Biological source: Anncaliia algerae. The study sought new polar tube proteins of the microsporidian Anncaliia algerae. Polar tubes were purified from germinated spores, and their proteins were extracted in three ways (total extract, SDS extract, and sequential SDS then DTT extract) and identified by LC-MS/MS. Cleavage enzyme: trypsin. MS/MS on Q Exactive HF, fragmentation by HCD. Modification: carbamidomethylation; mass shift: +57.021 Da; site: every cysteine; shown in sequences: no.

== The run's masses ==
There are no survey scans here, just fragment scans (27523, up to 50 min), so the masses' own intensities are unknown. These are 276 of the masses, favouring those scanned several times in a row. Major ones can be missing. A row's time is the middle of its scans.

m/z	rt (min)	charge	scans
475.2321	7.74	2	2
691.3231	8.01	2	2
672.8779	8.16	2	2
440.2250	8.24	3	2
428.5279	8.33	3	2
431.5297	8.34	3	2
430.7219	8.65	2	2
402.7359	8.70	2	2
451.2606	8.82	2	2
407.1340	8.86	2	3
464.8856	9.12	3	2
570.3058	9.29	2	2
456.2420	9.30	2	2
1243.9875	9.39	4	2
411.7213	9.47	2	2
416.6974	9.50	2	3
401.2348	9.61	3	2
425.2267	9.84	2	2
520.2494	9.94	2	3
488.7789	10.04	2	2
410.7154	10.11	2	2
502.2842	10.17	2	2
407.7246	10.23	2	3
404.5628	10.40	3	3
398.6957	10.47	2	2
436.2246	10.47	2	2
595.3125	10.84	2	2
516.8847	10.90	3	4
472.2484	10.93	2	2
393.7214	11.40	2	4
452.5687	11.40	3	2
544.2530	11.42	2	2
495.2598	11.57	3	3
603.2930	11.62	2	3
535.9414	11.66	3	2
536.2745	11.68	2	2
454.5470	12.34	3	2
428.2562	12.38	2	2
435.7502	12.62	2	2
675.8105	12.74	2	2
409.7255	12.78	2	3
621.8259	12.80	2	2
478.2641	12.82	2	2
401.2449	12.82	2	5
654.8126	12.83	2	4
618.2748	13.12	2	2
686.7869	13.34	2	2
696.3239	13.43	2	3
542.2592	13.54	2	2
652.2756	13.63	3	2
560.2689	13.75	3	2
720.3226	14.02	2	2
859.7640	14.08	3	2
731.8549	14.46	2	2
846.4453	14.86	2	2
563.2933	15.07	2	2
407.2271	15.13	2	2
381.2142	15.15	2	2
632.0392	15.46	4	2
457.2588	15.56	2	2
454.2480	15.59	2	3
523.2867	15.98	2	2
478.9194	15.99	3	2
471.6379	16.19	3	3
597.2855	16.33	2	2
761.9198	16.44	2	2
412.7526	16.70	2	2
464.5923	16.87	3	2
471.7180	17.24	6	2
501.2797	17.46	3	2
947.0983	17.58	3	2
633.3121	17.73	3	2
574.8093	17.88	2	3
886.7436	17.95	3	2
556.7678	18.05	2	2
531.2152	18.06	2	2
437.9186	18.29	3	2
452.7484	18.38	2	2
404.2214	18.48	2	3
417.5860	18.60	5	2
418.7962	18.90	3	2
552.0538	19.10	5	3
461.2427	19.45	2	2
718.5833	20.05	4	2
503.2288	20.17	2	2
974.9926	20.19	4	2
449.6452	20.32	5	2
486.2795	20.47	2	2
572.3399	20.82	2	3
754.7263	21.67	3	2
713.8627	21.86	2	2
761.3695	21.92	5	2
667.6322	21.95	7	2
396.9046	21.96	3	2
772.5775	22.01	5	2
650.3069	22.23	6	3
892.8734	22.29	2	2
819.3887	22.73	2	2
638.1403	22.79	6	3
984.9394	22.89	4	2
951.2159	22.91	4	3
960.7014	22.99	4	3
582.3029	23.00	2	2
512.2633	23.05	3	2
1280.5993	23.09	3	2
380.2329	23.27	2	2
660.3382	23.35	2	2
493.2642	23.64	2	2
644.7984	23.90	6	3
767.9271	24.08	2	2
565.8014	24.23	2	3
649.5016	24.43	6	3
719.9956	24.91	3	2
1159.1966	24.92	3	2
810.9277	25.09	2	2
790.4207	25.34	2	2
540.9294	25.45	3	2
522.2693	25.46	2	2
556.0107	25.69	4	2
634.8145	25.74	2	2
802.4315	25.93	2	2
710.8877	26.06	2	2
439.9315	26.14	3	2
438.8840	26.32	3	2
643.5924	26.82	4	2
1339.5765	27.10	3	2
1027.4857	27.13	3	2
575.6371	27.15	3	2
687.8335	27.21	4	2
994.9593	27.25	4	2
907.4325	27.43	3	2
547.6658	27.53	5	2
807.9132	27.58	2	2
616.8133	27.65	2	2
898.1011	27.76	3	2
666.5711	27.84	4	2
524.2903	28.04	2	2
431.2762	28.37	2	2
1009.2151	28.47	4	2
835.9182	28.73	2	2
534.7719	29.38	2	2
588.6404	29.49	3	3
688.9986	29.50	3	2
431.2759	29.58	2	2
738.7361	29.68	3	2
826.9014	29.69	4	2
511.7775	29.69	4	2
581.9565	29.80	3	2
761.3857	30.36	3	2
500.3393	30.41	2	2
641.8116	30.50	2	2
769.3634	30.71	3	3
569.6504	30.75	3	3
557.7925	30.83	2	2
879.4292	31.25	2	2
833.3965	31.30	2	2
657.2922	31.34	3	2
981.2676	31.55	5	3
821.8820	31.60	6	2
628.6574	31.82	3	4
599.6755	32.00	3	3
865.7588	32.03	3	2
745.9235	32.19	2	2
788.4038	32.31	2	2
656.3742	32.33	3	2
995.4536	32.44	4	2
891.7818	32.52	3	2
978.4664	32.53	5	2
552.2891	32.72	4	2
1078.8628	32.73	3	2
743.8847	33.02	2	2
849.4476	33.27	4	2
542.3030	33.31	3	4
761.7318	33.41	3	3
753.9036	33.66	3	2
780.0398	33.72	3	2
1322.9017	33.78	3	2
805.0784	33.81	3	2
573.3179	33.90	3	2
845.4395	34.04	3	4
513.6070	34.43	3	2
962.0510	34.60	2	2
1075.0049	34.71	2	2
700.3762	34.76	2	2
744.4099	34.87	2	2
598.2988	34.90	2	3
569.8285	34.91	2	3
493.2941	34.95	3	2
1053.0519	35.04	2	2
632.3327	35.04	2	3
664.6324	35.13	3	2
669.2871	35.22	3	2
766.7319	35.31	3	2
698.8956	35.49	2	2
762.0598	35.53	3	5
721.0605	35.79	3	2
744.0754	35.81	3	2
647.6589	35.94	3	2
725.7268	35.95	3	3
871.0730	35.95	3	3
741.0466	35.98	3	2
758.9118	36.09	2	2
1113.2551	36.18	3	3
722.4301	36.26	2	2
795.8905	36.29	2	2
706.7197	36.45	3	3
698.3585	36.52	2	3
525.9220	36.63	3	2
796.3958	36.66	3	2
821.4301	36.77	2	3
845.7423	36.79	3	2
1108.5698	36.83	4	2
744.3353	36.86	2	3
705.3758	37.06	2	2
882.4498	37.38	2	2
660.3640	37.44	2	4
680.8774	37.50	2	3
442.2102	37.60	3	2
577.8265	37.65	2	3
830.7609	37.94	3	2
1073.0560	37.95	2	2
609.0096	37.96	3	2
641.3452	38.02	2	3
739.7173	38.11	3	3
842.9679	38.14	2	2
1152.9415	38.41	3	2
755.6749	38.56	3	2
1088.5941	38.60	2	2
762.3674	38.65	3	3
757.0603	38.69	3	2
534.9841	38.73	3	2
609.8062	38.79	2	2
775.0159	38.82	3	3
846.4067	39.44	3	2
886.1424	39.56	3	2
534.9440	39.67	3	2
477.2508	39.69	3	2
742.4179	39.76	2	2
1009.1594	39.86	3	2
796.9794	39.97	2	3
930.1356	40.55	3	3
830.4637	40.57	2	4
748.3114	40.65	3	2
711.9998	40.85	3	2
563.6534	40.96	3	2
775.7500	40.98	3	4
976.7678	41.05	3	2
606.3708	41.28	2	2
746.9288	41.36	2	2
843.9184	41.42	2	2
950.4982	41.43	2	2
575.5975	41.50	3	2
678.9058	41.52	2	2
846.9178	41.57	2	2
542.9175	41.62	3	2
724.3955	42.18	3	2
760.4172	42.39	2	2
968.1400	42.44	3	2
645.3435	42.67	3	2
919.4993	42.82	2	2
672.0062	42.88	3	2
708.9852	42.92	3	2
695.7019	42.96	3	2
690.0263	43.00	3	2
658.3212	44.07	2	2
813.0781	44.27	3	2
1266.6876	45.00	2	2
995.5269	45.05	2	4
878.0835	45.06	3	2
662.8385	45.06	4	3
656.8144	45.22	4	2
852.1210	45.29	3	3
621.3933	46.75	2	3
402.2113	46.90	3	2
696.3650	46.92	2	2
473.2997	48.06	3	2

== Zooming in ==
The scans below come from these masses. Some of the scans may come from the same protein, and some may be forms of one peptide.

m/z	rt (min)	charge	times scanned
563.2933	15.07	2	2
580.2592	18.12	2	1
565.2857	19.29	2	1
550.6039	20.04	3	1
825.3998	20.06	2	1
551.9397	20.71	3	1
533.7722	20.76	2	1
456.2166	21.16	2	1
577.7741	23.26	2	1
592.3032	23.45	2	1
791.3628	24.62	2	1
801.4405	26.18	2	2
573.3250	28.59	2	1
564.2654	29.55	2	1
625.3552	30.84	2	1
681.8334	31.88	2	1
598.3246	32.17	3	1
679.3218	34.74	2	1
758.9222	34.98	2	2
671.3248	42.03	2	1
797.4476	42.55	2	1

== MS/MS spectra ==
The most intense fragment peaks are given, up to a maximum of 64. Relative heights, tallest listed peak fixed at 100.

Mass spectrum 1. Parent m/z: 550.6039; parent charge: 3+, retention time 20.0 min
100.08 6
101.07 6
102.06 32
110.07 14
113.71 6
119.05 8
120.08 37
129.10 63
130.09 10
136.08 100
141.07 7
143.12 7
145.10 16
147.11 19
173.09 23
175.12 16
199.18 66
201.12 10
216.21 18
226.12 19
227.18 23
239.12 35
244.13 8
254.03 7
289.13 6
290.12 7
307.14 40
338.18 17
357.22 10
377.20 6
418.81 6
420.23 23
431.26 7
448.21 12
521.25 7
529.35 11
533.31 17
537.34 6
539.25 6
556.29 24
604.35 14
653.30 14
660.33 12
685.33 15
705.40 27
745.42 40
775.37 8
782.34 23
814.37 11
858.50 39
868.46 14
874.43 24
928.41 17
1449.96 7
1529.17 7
Annotated peaks: 136.08 = immonium Y | 129.10 = y1-H2O | 307.14 = y2 | 239.12 = b2 | 102.06 = immonium E | 705.40 = y6 | 782.34 = b7 | 420.23 = y3 | 147.11 = y1 | 338.18 = b3 | 533.31 = y4 | 653.30 = b6 | 604.35 = y5 | 110.07 = immonium H | 868.46 = y7 | 130.09 = y1-NH3 | 290.12 = y2-NH3 | 521.25 = b5-H2O | 289.13 = y2-H2O | 539.25 = b5
Candidate: THVSNNEYTALLCK (secure, 99%)
Protein: Glucose-6-phosphate isomerase (H312_01337, A0A059F2N0)

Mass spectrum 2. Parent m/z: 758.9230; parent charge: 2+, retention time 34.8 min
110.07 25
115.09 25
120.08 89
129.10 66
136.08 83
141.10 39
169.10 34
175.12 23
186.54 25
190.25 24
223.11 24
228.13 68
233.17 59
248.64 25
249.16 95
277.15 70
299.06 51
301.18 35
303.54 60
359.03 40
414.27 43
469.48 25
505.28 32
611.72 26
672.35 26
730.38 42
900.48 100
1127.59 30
Annotated peaks: 900.48 = y10 | 249.16 = a2 | 136.08 = immonium Y | 277.15 = b2 | 228.13 = internal GIG | 129.10 = y1-H2O | 414.27 = y4 | 730.38 = y8 | 301.18 = y3 | 1127.59 = y12
Candidate: YIINIGIGGSDLGPK (probable, 90%)
Protein: Glucose-6-phosphate isomerase (H312_01337, A0A059F2N0)

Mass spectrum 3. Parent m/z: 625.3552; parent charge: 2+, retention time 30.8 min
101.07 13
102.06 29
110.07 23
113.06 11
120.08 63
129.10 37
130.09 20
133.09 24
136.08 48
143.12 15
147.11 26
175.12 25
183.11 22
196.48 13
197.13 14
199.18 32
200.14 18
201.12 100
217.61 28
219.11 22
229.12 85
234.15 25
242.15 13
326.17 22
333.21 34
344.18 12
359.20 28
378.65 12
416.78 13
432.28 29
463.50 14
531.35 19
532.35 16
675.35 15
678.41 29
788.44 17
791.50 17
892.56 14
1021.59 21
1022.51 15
Annotated peaks: 201.12 = a2 | 229.12 = b2 | 120.08 = immonium F | 129.10 = y1-H2O | 333.21 = y3 | 102.06 = immonium E | 432.28 = y4 | 678.41 = y6 | 147.11 = y1 | 234.15 = y2 | 1021.59 = y9 | 130.09 = y1-NH3 | 531.35 = y5 | 791.50 = y7 | 892.56 = y8
Candidate: VEETLFVVVSK (secure, 99%)
Protein: Glucose-6-phosphate isomerase (H312_01337, A0A059F2N0)

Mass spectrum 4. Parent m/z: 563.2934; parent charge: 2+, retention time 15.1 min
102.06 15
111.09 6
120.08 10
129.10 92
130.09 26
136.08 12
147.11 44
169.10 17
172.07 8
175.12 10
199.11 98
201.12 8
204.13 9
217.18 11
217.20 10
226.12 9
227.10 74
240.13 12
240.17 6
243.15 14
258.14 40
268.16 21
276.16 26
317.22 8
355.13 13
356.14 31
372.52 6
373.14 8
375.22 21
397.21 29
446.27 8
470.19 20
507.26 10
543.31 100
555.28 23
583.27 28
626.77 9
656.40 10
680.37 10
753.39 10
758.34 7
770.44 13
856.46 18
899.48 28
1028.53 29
Annotated peaks: 543.31 = y5 | 199.11 = a2 | 129.10 = y1-H2O | 227.10 = b2 | 147.11 = y1 | 258.14 = y2-H2O | 356.14 = b3 | 397.21 = internal PAVE | 1028.53 = y9 | 583.27 = b5 | 899.48 = y8 | 276.16 = y2 | 130.09 = y1-NH3 | 555.28 = a5 | 375.22 = y3 | 268.16 = internal PAV | 470.19 = b4 | 169.10 = internal PA | 102.06 = immonium E | 770.44 = y7 | 355.13 = internal EEN-H2O | 656.40 = y6 | 446.27 = y4 | 373.14 = internal EEN
Candidate: PEENLPAVEK (secure, 99%)
Protein: Glucose-6-phosphate isomerase (H312_01337, A0A059F2N0)

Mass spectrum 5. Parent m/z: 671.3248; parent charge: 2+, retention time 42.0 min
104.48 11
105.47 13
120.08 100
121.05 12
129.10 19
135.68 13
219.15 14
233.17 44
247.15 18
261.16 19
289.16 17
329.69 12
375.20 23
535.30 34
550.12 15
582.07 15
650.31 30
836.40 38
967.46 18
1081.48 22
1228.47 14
Annotated peaks: 120.08 = immonium F | 233.17 = a2 | 836.40 = y7 | 535.30 = y5 | 650.31 = y6 | 375.20 = b3 | 1081.48 = y9 | 261.16 = b2 | 247.15 = internal FV | 967.46 = y8 | 289.16 = y3 | 219.15 = internal FV-CO
Candidate: IFNMWDFVGGR (secure, 99%)
Protein: Glucose-6-phosphate isomerase (H312_01337, A0A059F2N0)

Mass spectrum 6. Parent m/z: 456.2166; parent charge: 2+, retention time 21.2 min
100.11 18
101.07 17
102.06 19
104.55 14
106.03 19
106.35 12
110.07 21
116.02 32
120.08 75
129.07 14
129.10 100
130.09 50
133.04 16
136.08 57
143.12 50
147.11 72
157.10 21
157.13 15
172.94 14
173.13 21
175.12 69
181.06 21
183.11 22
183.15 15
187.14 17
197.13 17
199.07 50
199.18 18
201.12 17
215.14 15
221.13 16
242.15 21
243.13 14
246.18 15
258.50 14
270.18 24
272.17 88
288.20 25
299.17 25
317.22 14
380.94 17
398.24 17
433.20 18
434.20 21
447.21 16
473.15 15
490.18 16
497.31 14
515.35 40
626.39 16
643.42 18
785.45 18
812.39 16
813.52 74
Annotated peaks: none
Candidate: not identified
A peptide near this m/z would explain some peaks: VGLQVVAVK (2+, m/z 456.80): 147.11 = y1 | 157.10 = b2 | 246.18 = y2 | 270.18 = b3 | 317.22 = y3 | 398.24 = b4 | 497.31 = b5 | 515.35 = y5 | 813.52 = y8

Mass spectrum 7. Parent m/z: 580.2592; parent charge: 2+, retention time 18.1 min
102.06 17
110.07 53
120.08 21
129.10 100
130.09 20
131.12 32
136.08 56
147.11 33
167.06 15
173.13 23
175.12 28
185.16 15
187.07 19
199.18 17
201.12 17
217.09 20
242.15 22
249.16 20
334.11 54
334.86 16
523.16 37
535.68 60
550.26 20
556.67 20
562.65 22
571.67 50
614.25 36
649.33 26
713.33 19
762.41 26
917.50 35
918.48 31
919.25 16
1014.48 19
Annotated peaks: 136.08 = immonium Y | 334.11 = b3 | 614.25 = y4 | 175.12 = y1 | 649.33 = y5-CH4SO | 187.07 = b2 | 713.33 = y5 | 102.06 = immonium E
Candidate: DAM(+15.99)LVYM(+15.99)ER (secure, 99%)
Protein: Sorting nexin/Vps5-like C-terminal domain-containing protein (H312_02974, A0A059EY26)

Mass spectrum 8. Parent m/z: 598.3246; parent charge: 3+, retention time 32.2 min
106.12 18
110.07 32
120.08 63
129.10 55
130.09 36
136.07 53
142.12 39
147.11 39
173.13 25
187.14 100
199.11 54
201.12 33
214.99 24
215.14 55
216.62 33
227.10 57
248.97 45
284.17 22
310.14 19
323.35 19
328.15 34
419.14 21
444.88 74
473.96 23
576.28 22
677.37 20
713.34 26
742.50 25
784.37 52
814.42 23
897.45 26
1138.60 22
Annotated peaks: 187.14 = a2 | 227.10 = internal PE | 129.10 = y1-H2O | 215.14 = b2 | 199.11 = internal TP | 136.07 = immonium Y | 784.37 = y6 | 147.11 = y1 | 130.09 = y1-NH3 | 328.15 = internal TPE | 110.07 = immonium H | 897.45 = y7 | 713.34 = y5 | 576.28 = y4 | 284.17 = y2 | 1138.60 = y10 | 310.14 = internal TPE-H2O
Candidate: ITPETIGALIAHYEHK (secure, 99%)
Protein: Glucose-6-phosphate isomerase (H312_01337, A0A059F2N0)

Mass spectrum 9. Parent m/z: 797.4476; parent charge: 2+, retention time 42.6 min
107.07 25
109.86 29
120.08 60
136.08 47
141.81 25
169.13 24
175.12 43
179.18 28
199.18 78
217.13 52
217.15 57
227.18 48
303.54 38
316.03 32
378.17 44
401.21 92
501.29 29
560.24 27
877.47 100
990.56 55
Annotated peaks: 877.47 = y7 | 401.21 = y3 | 199.18 = a2 | 120.08 = immonium F | 990.56 = y8 | 227.18 = b2 | 136.08 = immonium Y | 378.17 = internal TEF | 175.12 = y1
Candidate: ILTEFIYTLVPER (probable, 90%)
Protein: Glucose-6-phosphate isomerase (H312_01337, A0A059F2N0)

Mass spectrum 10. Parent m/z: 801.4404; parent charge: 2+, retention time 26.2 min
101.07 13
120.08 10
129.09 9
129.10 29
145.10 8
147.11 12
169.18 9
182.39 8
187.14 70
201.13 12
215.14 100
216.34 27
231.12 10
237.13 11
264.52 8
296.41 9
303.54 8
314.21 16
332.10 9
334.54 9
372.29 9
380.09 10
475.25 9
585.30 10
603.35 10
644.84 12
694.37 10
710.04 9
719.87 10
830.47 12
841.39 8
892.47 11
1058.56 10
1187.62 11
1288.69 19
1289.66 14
Annotated peaks: 215.14 = b2 | 187.14 = a2 | 129.10 = y1-H2O | 1288.69 = y11 | 314.21 = b3 | 101.07 = immonium Q | 830.47 = y7 | 644.84 = y11^2+ | 201.13 = y2-NH3 | 147.11 = y1 | 1187.62 = y10 | 694.37 = y12^2+ | 585.30 = y10-H2O^2+ | 603.35 = y5 | 719.87 = b13-NH3^2+ | 475.25 = y4
Candidate: TLVTELDNLKEQAK (secure, 99%)
Protein: Sorting nexin/Vps5-like C-terminal domain-containing protein (H312_02974, A0A059EY26)

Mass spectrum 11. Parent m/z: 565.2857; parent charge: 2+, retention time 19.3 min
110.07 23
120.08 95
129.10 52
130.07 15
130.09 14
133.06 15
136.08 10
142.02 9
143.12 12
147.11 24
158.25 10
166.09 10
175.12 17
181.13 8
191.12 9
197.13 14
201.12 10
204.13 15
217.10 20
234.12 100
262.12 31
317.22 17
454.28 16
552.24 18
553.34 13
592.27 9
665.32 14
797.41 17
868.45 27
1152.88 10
Annotated peaks: 234.12 = a2 | 120.08 = immonium F | 129.10 = y1-H2O | 262.12 = b2 | 868.45 = y8 | 147.11 = y1 | 110.07 = immonium H | 317.22 = y3 | 797.41 = y7 | 454.28 = y4 | 204.13 = y2 | 130.09 = y1-NH3 | 553.34 = y5
Candidate: NFAEDVHLGK (secure, 99%)
Protein: Glucose-6-phosphate isomerase (H312_01337, A0A059F2N0)

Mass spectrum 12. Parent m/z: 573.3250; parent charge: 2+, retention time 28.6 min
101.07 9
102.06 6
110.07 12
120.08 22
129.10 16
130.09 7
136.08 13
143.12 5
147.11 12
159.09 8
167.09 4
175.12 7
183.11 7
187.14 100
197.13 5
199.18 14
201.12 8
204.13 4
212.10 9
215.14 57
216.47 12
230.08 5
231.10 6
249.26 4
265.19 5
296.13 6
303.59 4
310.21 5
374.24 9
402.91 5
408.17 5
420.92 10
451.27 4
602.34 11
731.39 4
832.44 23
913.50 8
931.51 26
Against scan 10, this peptide measures about 456.23 Da lighter. Recurring here: that scan's b2 and y1. Shifted by that mass: that scan's y7 to 374.24 (y3 here), y10 to 731.39 (y6 here).
Annotated peaks: 187.14 = a2 | 215.14 = b2 | 931.51 = y8 | 832.44 = y7 | 129.10 = y1-H2O | 147.11 = y1 | 602.34 = y5 | 374.24 = y3 | 201.12 = internal VT | 913.50 = y8-H2O | 183.11 = internal VT-H2O | 130.09 = y1-NH3 | 102.06 = immonium E | 231.10 = internal TE | 197.13 = b2-H2O | 230.08 = internal DN | 731.39 = y6
Candidate: TLVTELDNLK (secure, 99%)
Protein: Sorting nexin/Vps5-like C-terminal domain-containing protein (H312_02974, A0A059EY26)

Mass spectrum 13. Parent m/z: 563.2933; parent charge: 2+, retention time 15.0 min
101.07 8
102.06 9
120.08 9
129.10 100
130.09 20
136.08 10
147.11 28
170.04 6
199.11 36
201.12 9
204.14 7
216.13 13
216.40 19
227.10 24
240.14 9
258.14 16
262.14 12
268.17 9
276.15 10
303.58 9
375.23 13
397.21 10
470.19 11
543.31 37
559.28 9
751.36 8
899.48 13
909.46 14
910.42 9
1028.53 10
Same precursor as scan 4 and at about the same time. Shared peaks include that scan's b2, b4, y1, y2, y3, y5, y8 and y9.
Annotated peaks: 129.10 = y1-H2O | 543.31 = y5 | 199.11 = a2 | 147.11 = y1 | 227.10 = b2 | 130.09 = y1-NH3 | 258.14 = y2-H2O | 375.23 = y3 | 899.48 = y8 | 470.19 = b4 | 276.15 = y2 | 397.21 = internal PAVE | 1028.53 = y9 | 102.06 = immonium E | 268.17 = internal PAV | 751.36 = b7
Candidate: PEENLPAVEK (secure, 99%)
Protein: Glucose-6-phosphate isomerase (H312_01337, A0A059F2N0)

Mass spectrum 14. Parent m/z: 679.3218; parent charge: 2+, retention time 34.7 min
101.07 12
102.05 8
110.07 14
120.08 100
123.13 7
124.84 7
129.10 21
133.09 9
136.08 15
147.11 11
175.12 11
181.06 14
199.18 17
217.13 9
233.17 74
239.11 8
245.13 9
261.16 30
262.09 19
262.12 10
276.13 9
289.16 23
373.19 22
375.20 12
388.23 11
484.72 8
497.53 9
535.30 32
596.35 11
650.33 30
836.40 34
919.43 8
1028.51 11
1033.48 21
Relative to scan 5, the neutral mass is about 15.99 Da heavier. Recurring here: that scan's b2, b3, y3, y5, y6 and y7.
Annotated peaks: 120.08 = immonium F | 233.17 = a2 | 836.40 = y7 | 535.30 = y5 | 261.16 = b2 | 650.33 = y6 | 289.16 = y3 | 262.09 = internal NM(+15.99) | 375.20 = b3 | 388.23 = y4 | 175.12 = y1 | 262.12 = internal FN
Candidate: IFNM(+15.99)WDFVGGR (secure, 99%)
Protein: Glucose-6-phosphate isomerase (H312_01337, A0A059F2N0)

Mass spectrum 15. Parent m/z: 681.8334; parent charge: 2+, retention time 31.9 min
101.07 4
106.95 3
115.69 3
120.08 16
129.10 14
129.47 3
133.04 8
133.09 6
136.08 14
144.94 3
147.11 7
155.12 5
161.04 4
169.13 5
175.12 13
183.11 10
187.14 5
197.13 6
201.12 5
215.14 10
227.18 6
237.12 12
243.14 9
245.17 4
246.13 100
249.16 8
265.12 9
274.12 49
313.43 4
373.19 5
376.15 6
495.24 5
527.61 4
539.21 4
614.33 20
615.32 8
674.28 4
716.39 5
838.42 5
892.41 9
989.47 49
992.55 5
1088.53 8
Annotated peaks: 246.13 = a2 | 989.47 = y7 | 274.12 = b2 | 614.33 = y4 | 136.08 = immonium Y | 175.12 = y1 | 892.41 = y6 | 1088.53 = y8 | 133.04 = a1 | 197.13 = internal VP | 376.15 = internal PYD | 169.13 = internal VP-CO | 495.24 = y7^2+ | 373.19 = b3
Candidate: CIVPYDYYLR picked at isotope +1 (secure, 99%)
Protein: Glucose-6-phosphate isomerase (H312_01337, A0A059F2N0)

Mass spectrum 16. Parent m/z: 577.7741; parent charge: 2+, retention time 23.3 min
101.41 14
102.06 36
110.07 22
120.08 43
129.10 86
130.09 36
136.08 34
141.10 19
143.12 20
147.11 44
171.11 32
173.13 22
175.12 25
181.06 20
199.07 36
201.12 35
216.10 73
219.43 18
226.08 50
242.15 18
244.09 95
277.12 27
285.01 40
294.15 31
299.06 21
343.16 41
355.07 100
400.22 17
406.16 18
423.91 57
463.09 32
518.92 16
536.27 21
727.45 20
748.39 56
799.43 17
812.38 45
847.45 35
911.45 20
Annotated peaks: 244.09 = b2 | 129.10 = y1-H2O | 216.10 = a2 | 748.39 = y6-CH4SO | 226.08 = b2-H2O | 812.38 = y6 | 147.11 = y1 | 120.08 = immonium F | 343.16 = b3 | 102.06 = immonium E | 130.09 = y1-NH3 | 294.15 = y2 | 277.12 = y2-NH3 | 536.27 = y4 | 911.45 = y7 | 406.16 = internal FEE
Candidate: NEVFEELM(+15.99)K (probable, 85%); anything else (outside chance, 15%)
Protein: Glucose-6-phosphate isomerase (H312_01337, A0A059F2N0)

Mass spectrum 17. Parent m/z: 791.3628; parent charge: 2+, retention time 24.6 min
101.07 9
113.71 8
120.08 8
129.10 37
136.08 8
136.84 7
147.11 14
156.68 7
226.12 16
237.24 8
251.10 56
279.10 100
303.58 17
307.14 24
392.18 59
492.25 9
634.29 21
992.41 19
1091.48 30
Annotated peaks: 279.10 = b2 | 392.18 = b3 | 251.10 = a2 | 129.10 = y1-H2O | 1091.48 = y10 | 307.14 = y2 | 634.29 = y6 | 992.41 = y9 | 147.11 = y1 | 136.08 = immonium Y
Candidate: DYLVVDNEGNGVCK (secure, 99%)
Protein: Uncharacterized protein (H312_02245, A0A059EZ58)

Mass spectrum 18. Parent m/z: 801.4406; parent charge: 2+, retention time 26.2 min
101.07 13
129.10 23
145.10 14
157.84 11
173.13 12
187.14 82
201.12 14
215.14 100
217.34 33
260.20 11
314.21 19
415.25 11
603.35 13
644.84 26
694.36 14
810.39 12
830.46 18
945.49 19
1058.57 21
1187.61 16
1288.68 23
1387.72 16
Same precursor as scan 10 and at about the same time. Recurring here: that scan's b2, b3, y5, y7, y10, y11 and y11^2+.
Annotated peaks: 215.14 = b2 | 187.14 = a2 | 644.84 = y11^2+ | 1288.68 = y11 | 129.10 = y1-H2O | 1058.57 = y9 | 945.49 = y8 | 314.21 = b3 | 830.46 = y7 | 1387.72 = y12 | 1187.61 = y10 | 201.12 = y2-NH3 | 101.07 = immonium Q | 603.35 = y5 | 415.25 = b4
Candidate: TLVTELDNLKEQAK (secure, 99%)
Protein: Sorting nexin/Vps5-like C-terminal domain-containing protein (H312_02974, A0A059EY26)

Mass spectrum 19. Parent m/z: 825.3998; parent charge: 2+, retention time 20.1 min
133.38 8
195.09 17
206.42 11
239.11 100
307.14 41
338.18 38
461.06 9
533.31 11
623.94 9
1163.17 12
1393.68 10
Same neutral mass as scan 1, at another charge and at about the same time. The peaks in common include scan 1's b2, b3, y2 and y4.
Annotated peaks: 239.11 = b2 | 307.14 = y2 | 338.18 = b3 | 533.31 = y4 | 1393.68 = y12-H2O
Candidate: THVSNNEYTALLCK (probable, 90%)
Protein: Glucose-6-phosphate isomerase (H312_01337, A0A059F2N0)

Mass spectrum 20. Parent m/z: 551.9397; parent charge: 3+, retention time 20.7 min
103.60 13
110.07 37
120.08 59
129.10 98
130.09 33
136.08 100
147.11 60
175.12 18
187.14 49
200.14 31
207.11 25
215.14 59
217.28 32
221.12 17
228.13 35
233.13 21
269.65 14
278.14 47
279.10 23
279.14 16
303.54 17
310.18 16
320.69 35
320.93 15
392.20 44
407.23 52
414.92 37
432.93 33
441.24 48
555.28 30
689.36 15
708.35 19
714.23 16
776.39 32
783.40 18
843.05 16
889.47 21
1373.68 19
Annotated peaks: 136.08 = immonium Y | 129.10 = y1-H2O | 147.11 = y1 | 120.08 = immonium F | 407.23 = y3 | 441.24 = b3 | 278.14 = b4^2+ | 392.20 = b6^2+ | 110.07 = immonium H | 228.13 = internal NI | 130.09 = y1-NH3 | 200.14 = internal NI-CO | 555.28 = b4 | 279.10 = internal DY | 708.35 = y6 | 783.40 = b6 | 221.12 = b3^2+ | 310.18 = y2
Candidate: RFHNIDYSDVPYK (secure, 99%)
Protein: Sorting nexin/Vps5-like C-terminal domain-containing protein (H312_02974, A0A059EY26)

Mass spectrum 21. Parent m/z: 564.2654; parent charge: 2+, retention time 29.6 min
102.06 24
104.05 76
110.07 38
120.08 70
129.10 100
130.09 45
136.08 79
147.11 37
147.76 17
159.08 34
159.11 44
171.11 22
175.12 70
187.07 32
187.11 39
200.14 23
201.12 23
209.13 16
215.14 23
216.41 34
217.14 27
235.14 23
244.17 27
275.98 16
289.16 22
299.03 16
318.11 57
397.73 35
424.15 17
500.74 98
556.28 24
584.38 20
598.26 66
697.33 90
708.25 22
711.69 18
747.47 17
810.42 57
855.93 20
Annotated peaks: 697.33 = y5 | 136.08 = immonium Y | 104.05 = immonium M | 175.12 = y1 | 598.26 = y4 | 810.42 = y6 | 318.11 = b3 | 159.08 = a2 | 187.07 = b2 | 102.06 = immonium E | 424.15 = internal YME
Candidate: DAMLVYMER (secure, 99%)
Protein: Sorting nexin/Vps5-like C-terminal domain-containing protein (H312_02974, A0A059EY26)

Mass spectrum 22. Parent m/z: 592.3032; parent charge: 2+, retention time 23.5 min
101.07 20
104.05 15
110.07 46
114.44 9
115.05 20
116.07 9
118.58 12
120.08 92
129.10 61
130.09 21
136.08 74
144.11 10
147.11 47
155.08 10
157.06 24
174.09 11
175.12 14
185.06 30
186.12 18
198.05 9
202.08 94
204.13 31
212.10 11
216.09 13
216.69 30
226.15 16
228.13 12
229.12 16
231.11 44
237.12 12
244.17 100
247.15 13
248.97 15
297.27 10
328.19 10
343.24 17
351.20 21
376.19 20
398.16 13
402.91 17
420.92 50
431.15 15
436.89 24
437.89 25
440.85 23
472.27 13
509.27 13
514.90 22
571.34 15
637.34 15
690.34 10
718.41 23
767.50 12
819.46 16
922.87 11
Annotated peaks: 244.17 = y2 | 202.08 = b2 | 120.08 = immonium F | 136.08 = immonium Y | 129.10 = y1-H2O | 147.11 = y1 | 185.06 = b2-NH3 | 718.41 = y6 | 130.09 = y1-NH3 | 351.20 = y6-NH3^2+ | 376.19 = internal FVE | 343.24 = y3 | 819.46 = y7 | 226.15 = y2-H2O | 229.12 = internal VE | 571.34 = y5 | 472.27 = y4 | 247.15 = internal FV | 174.09 = a2 | 328.19 = internal VEV
Candidate: SNYTFVEVPK (secure, 99%)
Protein: Uncharacterized protein (H312_02245, A0A059EZ58)

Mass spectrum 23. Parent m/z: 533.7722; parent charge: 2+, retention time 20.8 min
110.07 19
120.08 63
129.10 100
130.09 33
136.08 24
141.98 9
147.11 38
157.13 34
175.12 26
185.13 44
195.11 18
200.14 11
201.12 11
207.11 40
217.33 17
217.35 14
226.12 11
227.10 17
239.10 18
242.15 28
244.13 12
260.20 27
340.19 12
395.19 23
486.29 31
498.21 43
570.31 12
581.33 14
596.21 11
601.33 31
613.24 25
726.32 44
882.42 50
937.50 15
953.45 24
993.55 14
Annotated peaks: 882.42 = y7 | 185.13 = b2 | 726.32 = y5 | 498.21 = y3 | 157.13 = a2 | 242.15 = b3 | 175.12 = y1 | 613.24 = y4 | 953.45 = y8 | 136.08 = immonium Y
Candidate: IAGVIDYCR (secure, 99%)
Protein: Sorting nexin/Vps5-like C-terminal domain-containing protein (H312_02974, A0A059EY26)

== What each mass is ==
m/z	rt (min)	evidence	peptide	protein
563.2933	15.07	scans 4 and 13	PEENLPAVEK	Glucose-6-phosphate isomerase (A0A059F2N0)
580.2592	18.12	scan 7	DAM(+15.99)LVYM(+15.99)ER	Sorting nexin/Vps5-like C-terminal domain-containing protein (A0A059EY26)
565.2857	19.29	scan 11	NFAEDVHLGK	Glucose-6-phosphate isomerase (A0A059F2N0)
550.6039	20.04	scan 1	THVSNNEYTALLCK	Glucose-6-phosphate isomerase (A0A059F2N0)
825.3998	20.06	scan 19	THVSNNEYTALLCK	Glucose-6-phosphate isomerase (A0A059F2N0)
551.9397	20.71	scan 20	RFHNIDYSDVPYK	Sorting nexin/Vps5-like C-terminal domain-containing protein (A0A059EY26)
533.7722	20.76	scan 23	IAGVIDYCR	Sorting nexin/Vps5-like C-terminal domain-containing protein (A0A059EY26)
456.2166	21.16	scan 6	unlabelled	-
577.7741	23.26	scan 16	NEVFEELM(+15.99)K	Glucose-6-phosphate isomerase (A0A059F2N0)
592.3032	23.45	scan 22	SNYTFVEVPK	Uncharacterized protein (A0A059EZ58)
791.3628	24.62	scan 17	DYLVVDNEGNGVCK	Uncharacterized protein (A0A059EZ58)
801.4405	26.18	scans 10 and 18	TLVTELDNLKEQAK	Sorting nexin/Vps5-like C-terminal domain-containing protein (A0A059EY26)
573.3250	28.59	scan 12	TLVTELDNLK	Sorting nexin/Vps5-like C-terminal domain-containing protein (A0A059EY26)
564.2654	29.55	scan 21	DAMLVYMER	Sorting nexin/Vps5-like C-terminal domain-containing protein (A0A059EY26)
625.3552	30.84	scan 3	VEETLFVVVSK	Glucose-6-phosphate isomerase (A0A059F2N0)
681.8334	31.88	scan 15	CIVPYDYYLR picked at isotope +1	Glucose-6-phosphate isomerase (A0A059F2N0)
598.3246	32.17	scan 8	ITPETIGALIAHYEHK	Glucose-6-phosphate isomerase (A0A059F2N0)
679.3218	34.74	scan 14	IFNM(+15.99)WDFVGGR	Glucose-6-phosphate isomerase (A0A059F2N0)
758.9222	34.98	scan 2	YIINIGIGGSDLGPK	Glucose-6-phosphate isomerase (A0A059F2N0)
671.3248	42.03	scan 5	IFNMWDFVGGR	Glucose-6-phosphate isomerase (A0A059F2N0)
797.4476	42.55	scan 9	ILTEFIYTLVPER	Glucose-6-phosphate isomerase (A0A059F2N0)

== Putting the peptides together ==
- Scans 1, 2, 3, 4, 5, 8, 9, 11, 13, 14, 15, 16 and 19: 10 peptides of Glucose-6-phosphate isomerase (H312_01337, A0A059F2N0). These scans cover residues 2-11, 68-81, 209-217, 220-229, 240-254, 290-300, 352-362, 424-433, 488-500 and 550-565 of its 629 residues.
- Scans 7, 10, 12, 18, 20, 21 and 23: 5 peptides of Sorting nexin/Vps5-like C-terminal domain-containing protein (H312_02974, A0A059EY26). These scans cover residues 14-26, 41-49 and 128-150 of its 236 residues.
- Scans 17 and 22: 2 peptides of Uncharacterized protein (H312_02245, A0A059EZ58). These scans cover residues 23-36 and 64-73 of its 267 residues.